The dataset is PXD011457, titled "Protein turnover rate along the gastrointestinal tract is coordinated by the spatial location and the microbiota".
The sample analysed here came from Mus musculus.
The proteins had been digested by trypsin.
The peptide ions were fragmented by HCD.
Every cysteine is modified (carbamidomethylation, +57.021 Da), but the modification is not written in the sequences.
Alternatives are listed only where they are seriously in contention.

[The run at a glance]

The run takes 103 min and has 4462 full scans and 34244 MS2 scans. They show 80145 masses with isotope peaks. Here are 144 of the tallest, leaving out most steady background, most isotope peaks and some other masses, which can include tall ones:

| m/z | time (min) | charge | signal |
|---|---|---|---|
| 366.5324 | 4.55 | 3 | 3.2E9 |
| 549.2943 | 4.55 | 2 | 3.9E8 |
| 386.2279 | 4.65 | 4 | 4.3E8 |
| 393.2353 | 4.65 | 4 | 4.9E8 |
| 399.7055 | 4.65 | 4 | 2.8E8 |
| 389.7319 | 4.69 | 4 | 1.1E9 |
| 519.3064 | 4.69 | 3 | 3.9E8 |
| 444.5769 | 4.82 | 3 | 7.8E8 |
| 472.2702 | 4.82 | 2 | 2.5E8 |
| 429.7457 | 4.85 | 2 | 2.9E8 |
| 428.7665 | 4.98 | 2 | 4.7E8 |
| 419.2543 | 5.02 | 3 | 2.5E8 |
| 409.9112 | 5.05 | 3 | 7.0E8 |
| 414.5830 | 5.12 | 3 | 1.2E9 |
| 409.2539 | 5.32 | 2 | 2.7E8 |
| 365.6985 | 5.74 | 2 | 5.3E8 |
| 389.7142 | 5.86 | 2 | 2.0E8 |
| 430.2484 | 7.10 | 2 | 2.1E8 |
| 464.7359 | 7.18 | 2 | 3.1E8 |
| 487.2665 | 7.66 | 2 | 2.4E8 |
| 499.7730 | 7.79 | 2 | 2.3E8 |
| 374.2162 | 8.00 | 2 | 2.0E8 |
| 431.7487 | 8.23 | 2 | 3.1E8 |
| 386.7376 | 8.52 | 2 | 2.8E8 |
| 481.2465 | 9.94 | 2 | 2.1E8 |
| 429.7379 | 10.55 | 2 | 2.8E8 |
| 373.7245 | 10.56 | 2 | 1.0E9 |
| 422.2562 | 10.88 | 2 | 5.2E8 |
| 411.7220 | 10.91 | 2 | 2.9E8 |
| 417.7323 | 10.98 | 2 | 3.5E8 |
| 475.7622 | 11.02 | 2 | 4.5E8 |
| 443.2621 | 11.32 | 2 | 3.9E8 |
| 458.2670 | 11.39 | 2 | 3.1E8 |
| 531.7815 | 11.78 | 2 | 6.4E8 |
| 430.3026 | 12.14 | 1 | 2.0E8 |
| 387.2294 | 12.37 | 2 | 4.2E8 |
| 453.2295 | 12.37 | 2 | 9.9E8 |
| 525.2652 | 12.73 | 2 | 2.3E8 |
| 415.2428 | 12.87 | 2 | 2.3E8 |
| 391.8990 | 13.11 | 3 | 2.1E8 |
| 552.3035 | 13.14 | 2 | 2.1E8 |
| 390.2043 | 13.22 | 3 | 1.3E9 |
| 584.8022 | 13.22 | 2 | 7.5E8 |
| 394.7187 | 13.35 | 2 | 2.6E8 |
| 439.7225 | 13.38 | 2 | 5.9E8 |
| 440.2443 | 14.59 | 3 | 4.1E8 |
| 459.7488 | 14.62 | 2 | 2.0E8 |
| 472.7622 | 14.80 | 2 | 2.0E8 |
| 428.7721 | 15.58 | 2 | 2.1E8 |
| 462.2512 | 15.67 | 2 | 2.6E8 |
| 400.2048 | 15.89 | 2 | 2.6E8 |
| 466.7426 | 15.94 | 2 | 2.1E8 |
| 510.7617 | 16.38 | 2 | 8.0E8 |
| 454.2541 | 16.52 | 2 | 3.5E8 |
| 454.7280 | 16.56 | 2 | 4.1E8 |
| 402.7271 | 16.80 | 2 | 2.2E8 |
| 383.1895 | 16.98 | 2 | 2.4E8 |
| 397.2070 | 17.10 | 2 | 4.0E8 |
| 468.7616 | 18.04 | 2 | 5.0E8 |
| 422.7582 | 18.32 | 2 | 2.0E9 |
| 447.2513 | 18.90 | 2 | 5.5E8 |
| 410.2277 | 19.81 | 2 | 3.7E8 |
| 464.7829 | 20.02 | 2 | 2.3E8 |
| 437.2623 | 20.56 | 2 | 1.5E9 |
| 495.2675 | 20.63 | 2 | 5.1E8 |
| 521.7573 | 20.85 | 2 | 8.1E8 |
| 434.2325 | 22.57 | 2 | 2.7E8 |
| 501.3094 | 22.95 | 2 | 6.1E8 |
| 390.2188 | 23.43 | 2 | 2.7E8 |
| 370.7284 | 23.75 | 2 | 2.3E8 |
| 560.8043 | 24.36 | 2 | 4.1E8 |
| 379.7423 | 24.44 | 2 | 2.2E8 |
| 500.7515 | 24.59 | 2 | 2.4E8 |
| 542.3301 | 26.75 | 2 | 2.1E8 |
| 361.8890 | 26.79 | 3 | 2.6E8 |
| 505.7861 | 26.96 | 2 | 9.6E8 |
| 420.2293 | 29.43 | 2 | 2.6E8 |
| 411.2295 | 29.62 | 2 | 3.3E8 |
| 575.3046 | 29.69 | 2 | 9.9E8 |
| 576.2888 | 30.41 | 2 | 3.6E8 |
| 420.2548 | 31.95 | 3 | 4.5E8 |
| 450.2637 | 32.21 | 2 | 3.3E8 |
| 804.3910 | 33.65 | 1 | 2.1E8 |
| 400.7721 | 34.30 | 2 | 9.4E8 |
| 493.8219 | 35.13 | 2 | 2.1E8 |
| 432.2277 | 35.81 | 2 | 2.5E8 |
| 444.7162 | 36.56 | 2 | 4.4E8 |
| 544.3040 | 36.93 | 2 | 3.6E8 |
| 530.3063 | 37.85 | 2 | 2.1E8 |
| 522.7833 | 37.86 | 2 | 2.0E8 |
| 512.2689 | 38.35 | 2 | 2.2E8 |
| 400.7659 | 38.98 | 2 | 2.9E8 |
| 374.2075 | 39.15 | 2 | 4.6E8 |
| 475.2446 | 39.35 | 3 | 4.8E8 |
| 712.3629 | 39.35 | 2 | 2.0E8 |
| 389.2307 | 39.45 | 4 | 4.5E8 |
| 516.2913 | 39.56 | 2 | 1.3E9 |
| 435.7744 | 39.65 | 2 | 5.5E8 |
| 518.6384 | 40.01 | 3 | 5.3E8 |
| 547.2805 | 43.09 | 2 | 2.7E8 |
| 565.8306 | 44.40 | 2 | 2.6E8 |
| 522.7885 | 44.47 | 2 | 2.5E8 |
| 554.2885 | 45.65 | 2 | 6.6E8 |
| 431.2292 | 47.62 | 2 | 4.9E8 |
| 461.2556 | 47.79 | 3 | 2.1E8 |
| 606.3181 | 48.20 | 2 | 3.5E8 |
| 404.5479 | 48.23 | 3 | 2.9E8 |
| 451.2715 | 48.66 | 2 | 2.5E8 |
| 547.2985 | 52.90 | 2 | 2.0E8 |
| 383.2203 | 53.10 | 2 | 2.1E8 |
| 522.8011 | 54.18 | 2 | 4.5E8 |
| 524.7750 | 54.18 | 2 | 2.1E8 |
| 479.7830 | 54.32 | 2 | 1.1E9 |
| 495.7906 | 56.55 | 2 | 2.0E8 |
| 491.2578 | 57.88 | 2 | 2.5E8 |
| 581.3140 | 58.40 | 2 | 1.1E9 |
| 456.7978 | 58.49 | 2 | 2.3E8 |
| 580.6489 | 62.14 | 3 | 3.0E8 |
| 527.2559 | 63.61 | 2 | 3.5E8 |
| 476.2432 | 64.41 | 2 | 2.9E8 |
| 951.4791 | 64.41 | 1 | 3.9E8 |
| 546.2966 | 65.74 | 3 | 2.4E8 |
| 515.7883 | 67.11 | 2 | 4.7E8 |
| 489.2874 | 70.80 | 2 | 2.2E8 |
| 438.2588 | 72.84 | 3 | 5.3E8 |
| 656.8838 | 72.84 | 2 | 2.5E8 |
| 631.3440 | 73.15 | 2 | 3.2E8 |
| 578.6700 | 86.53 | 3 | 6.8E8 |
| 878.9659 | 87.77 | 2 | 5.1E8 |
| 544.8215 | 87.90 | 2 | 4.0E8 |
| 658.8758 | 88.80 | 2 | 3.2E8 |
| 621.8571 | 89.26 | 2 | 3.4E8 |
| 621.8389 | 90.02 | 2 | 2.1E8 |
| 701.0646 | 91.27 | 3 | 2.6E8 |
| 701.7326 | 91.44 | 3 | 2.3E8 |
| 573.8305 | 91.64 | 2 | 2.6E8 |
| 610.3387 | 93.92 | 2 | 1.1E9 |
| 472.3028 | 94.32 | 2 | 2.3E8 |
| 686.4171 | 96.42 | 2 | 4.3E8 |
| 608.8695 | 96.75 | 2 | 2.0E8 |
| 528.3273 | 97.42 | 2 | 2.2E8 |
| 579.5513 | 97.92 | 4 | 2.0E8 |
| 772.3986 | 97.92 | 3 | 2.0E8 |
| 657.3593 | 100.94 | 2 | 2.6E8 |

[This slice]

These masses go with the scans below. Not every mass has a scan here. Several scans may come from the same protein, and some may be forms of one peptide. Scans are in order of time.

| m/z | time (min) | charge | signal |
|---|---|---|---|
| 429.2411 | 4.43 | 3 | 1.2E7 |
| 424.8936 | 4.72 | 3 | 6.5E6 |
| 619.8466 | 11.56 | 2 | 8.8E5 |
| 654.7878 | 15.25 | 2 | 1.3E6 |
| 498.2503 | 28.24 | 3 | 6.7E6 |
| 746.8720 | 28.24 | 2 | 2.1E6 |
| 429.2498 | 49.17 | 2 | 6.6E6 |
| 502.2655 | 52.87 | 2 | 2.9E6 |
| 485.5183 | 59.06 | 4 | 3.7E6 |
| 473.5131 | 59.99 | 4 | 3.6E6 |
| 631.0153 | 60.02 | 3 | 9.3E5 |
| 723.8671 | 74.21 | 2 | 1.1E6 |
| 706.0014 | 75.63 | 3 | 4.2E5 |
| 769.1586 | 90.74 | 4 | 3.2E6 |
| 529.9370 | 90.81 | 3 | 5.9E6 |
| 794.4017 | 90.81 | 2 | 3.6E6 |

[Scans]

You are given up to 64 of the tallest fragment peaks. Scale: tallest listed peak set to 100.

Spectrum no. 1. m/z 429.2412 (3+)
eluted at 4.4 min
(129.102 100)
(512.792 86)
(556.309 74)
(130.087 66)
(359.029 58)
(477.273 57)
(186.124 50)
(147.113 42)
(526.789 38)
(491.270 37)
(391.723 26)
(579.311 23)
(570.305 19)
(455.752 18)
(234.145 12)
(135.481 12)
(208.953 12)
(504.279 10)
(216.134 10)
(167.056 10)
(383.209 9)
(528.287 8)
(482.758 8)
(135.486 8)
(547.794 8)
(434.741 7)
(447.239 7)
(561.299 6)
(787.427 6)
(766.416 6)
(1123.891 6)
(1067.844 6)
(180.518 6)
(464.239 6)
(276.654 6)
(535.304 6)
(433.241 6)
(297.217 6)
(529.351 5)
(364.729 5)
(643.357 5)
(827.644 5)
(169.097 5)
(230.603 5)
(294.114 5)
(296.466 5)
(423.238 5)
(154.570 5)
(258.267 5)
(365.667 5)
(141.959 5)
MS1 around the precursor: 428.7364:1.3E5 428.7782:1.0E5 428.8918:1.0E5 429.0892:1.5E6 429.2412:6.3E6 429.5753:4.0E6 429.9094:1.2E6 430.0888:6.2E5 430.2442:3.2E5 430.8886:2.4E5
Interpreted peaks:
mz,ion
147.113,y1
234.145,y2
504.279,y5
391.723,b6++
455.752,b7++
491.270,b8++
526.789,b9++
570.305,b10++
129.102,y1-H2O
130.087,y1-NH3
216.134,y2-H2O
643.357,y6-NH3
528.287,y9-NH3++
383.209,b6-NH3++
447.239,b7-NH3++
482.758,b8-NH3++
561.299,b10-H2O++
186.124,a2
423.238,prec-H2O+++
Best hit: NVRQQRQAASK (secure)
From: Nuclear ubiquitous casein and cyclin-dependent kinase substrate 1 (Nucks1, Q80XU3)

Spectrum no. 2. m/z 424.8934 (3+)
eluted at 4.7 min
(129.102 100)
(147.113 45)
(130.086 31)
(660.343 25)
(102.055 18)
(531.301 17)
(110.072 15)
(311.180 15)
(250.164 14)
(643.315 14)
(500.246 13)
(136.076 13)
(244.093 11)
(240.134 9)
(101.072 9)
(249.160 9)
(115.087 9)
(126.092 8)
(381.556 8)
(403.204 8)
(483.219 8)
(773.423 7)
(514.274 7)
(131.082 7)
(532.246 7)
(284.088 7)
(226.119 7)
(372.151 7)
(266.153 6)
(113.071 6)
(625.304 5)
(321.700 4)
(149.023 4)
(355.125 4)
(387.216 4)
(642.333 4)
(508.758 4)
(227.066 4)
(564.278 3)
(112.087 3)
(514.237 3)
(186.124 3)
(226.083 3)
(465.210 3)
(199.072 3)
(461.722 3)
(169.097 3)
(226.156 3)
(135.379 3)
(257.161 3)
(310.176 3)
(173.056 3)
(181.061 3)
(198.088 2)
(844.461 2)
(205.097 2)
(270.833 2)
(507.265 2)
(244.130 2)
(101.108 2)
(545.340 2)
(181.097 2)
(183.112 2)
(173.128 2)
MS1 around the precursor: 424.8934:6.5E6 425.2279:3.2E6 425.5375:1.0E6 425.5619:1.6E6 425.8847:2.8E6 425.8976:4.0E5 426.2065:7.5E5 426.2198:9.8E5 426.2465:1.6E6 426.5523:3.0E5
Interpreted peaks:
mz,ion
147.113,y1
131.082,y2++
531.301,y4
266.153,y4++
660.343,y5
773.423,y6
387.216,y6++
844.461,y7
508.758,y9++
257.161,b2
500.246,b5
129.102,y1-H2O
130.086,y1-NH3
244.130,y2-NH3
514.274,y4-NH3
642.333,y5-H2O
643.315,y5-NH3
564.278,y10-NH3++
240.134,b2-NH3
483.219,b5-NH3
101.108,a1
244.093,internal DGA
372.151,internal QDGA
514.237,internal ENRN
101.072,Q immonium
102.055,E immonium
112.087,R-NH3 immonium
Best hit: KQDGAIENRNK (secure)
From: Plasma membrane calcium-transporting ATPase 1 (Atp2b1, G5E829)

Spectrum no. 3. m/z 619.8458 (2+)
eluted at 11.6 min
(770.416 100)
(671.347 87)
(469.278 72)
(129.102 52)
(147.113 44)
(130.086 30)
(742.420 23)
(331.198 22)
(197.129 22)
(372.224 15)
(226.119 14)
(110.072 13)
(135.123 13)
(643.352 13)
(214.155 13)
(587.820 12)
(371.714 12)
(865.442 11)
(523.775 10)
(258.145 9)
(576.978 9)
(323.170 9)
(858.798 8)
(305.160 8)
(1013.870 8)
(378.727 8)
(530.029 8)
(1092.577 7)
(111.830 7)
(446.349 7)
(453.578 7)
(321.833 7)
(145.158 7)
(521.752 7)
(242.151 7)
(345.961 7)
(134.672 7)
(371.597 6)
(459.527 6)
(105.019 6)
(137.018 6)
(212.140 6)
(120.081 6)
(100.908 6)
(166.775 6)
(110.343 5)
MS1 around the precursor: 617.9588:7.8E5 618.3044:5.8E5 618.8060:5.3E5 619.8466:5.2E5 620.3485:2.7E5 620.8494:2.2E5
Interpreted peaks:
mz,ion
147.113,y1
372.224,y3
469.278,y4
242.151,b2
671.347,b6
770.416,b7
1092.577,b10
129.102,y1-H2O
130.086,y1-NH3
258.145,y2-NH3
214.155,a2
643.352,a6
742.420,a7
197.129,internal VP
226.119,internal PQ
323.170,internal PPQ
Best hit: LQRSGEVPPQK (secure)
From: Protein lin-7 homolog C (Lin7c, O88952)

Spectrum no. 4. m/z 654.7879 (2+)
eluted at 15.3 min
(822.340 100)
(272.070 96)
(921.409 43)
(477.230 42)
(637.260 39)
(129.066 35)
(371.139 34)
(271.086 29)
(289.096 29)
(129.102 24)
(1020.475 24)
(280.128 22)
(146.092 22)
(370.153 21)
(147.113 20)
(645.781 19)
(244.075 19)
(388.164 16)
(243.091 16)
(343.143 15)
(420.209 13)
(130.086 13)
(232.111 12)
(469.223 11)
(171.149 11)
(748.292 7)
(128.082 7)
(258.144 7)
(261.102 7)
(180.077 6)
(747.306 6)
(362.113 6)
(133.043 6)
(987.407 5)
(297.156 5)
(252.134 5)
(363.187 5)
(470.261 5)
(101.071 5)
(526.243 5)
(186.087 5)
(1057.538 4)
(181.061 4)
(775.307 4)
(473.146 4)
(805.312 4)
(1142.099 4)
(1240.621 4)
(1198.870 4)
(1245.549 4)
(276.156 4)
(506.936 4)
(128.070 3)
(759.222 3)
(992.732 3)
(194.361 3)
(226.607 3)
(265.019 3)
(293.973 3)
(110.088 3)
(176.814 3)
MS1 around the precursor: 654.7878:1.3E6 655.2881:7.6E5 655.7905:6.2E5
Interpreted peaks:
mz,ion
147.113,y1
276.156,y2
363.187,y3
420.209,y4
477.230,y5
637.260,y6
822.340,y8
921.409,y9
1020.475,y10
289.096,b2
388.164,b3
129.102,y1-H2O
130.086,y1-NH3
258.144,y2-H2O
747.306,y7-H2O
748.292,y7-NH3
805.312,y8-NH3
271.086,b2-H2O
272.070,b2-NH3
370.153,b3-H2O
371.139,b3-NH3
469.223,b4-H2O
526.243,b5-H2O
101.071,a1
261.102,a2
645.781,prec-H2O++
186.087,internal GQ
362.113,internal CGGS
133.043,C(cam) immonium
Best hit: QCVVGQCGGSEK (secure)
From: Conserved oligomeric Golgi complex subunit 1 (Cog1, Q9Z160)

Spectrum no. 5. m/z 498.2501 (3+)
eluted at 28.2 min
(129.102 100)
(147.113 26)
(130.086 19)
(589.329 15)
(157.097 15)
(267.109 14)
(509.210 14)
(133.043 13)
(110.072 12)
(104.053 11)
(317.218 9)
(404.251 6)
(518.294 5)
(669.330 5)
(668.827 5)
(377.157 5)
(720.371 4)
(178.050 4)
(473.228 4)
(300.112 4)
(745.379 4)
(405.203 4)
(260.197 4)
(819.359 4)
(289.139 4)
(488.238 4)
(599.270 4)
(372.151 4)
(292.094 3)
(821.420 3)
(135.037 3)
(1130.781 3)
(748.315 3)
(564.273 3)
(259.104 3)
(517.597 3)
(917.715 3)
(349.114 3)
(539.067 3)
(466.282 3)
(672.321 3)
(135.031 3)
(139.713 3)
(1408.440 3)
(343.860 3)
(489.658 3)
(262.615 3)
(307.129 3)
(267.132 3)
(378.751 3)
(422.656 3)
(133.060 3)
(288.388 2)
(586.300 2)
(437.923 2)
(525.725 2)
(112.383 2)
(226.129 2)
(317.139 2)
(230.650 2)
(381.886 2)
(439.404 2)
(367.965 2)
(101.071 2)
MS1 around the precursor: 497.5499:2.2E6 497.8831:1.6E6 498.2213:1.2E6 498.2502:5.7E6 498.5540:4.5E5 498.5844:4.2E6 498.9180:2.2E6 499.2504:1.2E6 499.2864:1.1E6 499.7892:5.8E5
Interpreted peaks:
mz,ion
147.113,y1
260.197,y2
317.218,y3
404.251,y4
518.294,y5
589.329,y6
720.371,y7
821.420,y8
668.827,y12++
157.097,b2
473.228,b4
672.321,b6
130.086,y1-NH3
129.102,a2
259.104,internal NSG
317.139,internal CR
101.071,Q immonium
104.053,M immonium
133.043,C(cam) immonium
669.330,y12++ M+1
Best hit: GVCRAQTMANSGIK (secure)
From: Aminoacyl tRNA synthase complex-interacting multifunctional protein 1 (Aimp1, P31230)

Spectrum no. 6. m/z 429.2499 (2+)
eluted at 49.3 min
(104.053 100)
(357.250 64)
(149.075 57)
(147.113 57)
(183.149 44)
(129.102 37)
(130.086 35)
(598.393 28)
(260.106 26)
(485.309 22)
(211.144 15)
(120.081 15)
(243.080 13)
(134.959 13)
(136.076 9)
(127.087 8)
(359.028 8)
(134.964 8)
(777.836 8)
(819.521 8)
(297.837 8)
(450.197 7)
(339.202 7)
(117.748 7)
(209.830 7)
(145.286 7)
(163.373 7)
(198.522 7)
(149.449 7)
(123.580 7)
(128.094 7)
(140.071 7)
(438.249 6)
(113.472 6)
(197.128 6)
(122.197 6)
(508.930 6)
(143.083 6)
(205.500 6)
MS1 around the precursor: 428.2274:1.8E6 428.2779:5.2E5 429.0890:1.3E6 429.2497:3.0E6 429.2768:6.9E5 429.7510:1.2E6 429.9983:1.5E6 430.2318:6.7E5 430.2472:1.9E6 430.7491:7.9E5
Interpreted peaks:
mz,ion
147.113,y1
357.250,y3
485.309,y5
598.393,y6
260.106,b2
129.102,y1-H2O
130.086,y1-NH3
243.080,b2-NH3
183.149,internal PI-CO
211.144,internal PI
339.202,internal IGAP
104.053,M immonium
Best hit: MQIGAPIK (probable)
From: Polypeptide N-acetylgalactosaminyltransferase 3 (Galnt3, P70419)

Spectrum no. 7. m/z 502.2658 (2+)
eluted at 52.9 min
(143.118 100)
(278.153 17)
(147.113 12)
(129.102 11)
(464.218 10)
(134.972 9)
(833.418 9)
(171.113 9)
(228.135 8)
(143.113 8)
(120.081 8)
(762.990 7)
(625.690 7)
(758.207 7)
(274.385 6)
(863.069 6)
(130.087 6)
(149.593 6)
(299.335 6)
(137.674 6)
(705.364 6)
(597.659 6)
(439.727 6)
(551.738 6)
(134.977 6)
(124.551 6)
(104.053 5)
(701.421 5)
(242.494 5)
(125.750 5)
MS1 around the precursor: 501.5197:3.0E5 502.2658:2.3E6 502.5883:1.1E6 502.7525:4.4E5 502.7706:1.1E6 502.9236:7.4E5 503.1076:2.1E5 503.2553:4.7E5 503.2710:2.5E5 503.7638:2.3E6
Interpreted peaks:
mz,ion
147.113,y1
278.153,y2
464.218,y4
705.364,y6
833.418,y8
171.113,b2
228.135,b3
129.102,y1-H2O
130.087,y1-NH3
143.118,a2
104.053,M immonium
Best hit: GIGALQGEMK (secure)
From: Conserved oligomeric Golgi complex subunit 1 (Cog1, Q9Z160)

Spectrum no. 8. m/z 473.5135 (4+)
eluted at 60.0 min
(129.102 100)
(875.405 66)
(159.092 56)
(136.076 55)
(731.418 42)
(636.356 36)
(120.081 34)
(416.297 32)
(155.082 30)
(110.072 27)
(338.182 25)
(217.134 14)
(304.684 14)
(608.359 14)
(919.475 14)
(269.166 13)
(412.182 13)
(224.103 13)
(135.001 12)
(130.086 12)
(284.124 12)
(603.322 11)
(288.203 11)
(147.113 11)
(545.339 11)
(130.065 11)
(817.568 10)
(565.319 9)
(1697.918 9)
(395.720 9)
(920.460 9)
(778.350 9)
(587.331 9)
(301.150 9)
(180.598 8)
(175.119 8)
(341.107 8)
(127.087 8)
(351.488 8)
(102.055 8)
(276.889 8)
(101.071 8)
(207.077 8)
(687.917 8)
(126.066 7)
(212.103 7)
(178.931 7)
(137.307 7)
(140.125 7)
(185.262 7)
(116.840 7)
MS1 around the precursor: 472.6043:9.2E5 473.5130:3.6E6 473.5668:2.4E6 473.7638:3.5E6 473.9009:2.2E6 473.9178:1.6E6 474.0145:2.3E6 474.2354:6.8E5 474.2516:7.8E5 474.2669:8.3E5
Interpreted peaks:
mz,ion
147.113,y1
416.297,y3
545.339,y4
731.418,y5
565.319,b5
636.356,b6
395.720,b8++
919.475,b9
129.102,y1-H2O
130.086,y1-NH3
608.359,a6
284.124,internal PGE
412.182,internal PGEQ
101.071,Q immonium
102.055,E immonium
110.072,H immonium
159.092,W immonium
Best hit: GHRTIAPGEQIWEIRK (secure)
From: Polypeptide N-acetylgalactosaminyltransferase 3 (Galnt3, P70419)

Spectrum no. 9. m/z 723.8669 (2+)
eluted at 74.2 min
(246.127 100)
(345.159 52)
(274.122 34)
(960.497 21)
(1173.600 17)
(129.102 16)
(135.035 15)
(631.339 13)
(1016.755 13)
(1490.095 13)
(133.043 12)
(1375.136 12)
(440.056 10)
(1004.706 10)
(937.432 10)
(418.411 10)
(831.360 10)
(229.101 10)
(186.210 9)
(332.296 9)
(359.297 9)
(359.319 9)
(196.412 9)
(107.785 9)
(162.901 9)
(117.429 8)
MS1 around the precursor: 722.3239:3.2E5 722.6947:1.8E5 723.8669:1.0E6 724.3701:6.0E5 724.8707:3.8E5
Interpreted peaks:
mz,ion
631.339,y7
960.497,y10
1173.600,y13
274.122,b2
345.159,b3
129.102,y1-H2O
133.043,a1
246.127,a2
Best hit: CLAAASLEAEGGGLK (probable)
From: RNA-binding protein 28 (Rbm28, Q8CGC6)

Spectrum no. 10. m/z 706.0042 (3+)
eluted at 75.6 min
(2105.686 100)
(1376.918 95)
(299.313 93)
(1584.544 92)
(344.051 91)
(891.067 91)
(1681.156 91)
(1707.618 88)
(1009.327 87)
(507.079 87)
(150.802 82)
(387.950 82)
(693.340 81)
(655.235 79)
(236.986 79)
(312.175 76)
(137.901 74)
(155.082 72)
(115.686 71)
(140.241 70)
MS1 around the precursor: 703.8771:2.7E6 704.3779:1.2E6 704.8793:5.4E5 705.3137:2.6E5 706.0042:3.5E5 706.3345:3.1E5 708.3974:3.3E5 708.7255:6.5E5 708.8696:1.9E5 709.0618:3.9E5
Interpreted peaks: nothing assigned
Best hit: unknown

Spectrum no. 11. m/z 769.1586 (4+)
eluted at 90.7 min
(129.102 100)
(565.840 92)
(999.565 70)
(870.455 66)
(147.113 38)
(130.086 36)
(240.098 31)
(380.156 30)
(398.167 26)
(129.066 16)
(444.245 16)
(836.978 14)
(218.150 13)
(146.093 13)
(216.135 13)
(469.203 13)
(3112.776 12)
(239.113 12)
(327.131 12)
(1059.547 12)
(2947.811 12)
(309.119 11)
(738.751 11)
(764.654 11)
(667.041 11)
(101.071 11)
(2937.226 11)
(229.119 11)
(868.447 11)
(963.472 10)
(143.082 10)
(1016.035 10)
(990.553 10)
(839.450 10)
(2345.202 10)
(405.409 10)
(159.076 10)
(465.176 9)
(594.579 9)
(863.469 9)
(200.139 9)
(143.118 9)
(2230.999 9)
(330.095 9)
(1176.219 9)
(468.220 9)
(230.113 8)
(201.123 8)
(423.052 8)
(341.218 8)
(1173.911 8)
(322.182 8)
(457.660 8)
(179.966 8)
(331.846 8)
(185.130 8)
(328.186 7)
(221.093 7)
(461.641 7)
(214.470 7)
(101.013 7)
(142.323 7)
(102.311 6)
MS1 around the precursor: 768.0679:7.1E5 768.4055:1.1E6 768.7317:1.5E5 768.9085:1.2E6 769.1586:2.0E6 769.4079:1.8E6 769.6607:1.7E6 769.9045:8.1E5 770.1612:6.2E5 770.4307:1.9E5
Interpreted peaks:
mz,ion
147.113,y1
218.150,y2
565.840,y10++
836.978,y15++
999.565,y18++
839.450,y23+++
129.102,y1-H2O
130.086,y1-NH3
200.139,y2-H2O
201.123,y2-NH3
990.553,y18-H2O++
239.113,b2-H2O
240.098,b2-NH3
327.131,b3-NH3
398.167,b4-NH3
468.220,b5-H2O
469.203,b5-NH3
963.472,b19-NH3++
101.071,a1
764.654,prec-NH3++++
143.082,internal AA
159.076,internal SA
216.135,internal SK
229.119,internal ID
230.113,internal SAA
Best hit: QQSAAASTDSKPIDASRLDLRIGCIVTAK picked at isotope +1 (uncertain)
From: Aminoacyl tRNA synthase complex-interacting multifunctional protein 1 (Aimp1, P31230), if the peptide is right

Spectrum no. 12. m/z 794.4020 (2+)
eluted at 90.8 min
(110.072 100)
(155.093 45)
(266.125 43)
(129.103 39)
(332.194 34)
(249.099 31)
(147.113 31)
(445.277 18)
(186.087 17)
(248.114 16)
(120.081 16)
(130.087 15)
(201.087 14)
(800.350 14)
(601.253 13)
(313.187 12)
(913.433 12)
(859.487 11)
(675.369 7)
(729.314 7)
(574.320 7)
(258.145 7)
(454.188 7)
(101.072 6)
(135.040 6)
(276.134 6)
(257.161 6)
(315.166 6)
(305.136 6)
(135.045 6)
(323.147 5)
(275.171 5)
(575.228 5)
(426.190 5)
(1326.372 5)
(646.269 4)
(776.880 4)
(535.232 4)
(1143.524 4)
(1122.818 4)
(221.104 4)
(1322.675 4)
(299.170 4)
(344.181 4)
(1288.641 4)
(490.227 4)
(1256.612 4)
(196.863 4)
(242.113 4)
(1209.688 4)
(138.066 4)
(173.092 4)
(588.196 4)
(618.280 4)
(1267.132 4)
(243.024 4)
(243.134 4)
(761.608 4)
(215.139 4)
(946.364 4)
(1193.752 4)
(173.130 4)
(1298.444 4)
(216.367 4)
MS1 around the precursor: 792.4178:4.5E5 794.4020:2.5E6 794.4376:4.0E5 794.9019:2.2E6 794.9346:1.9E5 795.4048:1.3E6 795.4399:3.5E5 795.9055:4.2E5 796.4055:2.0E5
Interpreted peaks:
mz,ion
147.113,y1
275.171,y2
332.194,y3
445.277,y4
574.320,y5
675.369,y6
859.487,y8
1322.675,y12
266.125,b2
323.147,b3
454.188,b4
601.253,b5
729.314,b6
800.350,b7
913.433,b8
1143.524,b10
1256.612,b11
129.103,y1-H2O
130.087,y1-NH3
257.161,y2-H2O
258.145,y2-NH3
315.166,y3-NH3
248.114,b2-H2O
249.099,b2-NH3
305.136,b3-H2O
426.190,a4
186.087,internal QG
215.139,internal LT
243.134,internal EI
276.134,internal FQ
299.170,internal IGQ
313.187,internal QAL
344.181,internal LTE
101.072,Q immonium
110.072,H immonium
120.081,F immonium
Best hit: HQGMFQALTEIGQK (secure)
From: Solute carrier family 25 member 35 (Slc25a35, Q5SWT3)

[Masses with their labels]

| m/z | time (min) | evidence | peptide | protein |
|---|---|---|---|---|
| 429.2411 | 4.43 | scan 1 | NVRQQRQAASK | Nucks1 |
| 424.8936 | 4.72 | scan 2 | KQDGAIENRNK | Atp2b1 |
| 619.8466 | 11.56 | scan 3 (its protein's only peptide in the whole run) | LQRSGEVPPQK | Lin7c (rests on one peptide) |
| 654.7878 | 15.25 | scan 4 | QCVVGQCGGSEK | Cog1 |
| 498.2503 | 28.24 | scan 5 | GVCRAQTMANSGIK | Aimp1 |
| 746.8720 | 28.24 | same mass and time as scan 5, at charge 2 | GVCRAQTMANSGIK | Aimp1 |
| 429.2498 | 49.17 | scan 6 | MQIGAPIK | Galnt3 |
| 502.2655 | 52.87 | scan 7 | GIGALQGEMK | Cog1 |
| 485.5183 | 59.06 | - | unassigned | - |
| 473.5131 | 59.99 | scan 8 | GHRTIAPGEQIWEIRK | Galnt3 |
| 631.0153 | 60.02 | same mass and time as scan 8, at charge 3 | GHRTIAPGEQIWEIRK | Galnt3 |
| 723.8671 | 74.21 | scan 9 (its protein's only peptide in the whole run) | CLAAASLEAEGGGLK | Rbm28 (rests on one peptide) |
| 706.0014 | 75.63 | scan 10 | unassigned | - |
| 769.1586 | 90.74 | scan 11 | QQSAAASTDSKPIDASRLDLRIGCIVTAK picked at isotope +1 (uncertain) | Aimp1, if the peptide is right |
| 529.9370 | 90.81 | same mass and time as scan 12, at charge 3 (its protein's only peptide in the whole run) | HQGMFQALTEIGQK | Slc25a35 (rests on one peptide) |
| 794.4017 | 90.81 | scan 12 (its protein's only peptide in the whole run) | HQGMFQALTEIGQK | Slc25a35 (rests on one peptide) |

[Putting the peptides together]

- Scans 4 and 7: 2 peptides of Conserved oligomeric Golgi complex subunit 1 (Cog1, Q9Z160). These scans cover residues 306-315 and 628-639 of its 980 residues.
- Scans 6 and 8: 2 peptides of Polypeptide N-acetylgalactosaminyltransferase 3 (Galnt3, P70419). These scans cover residues 80-87 and 578-593 of its 633 residues.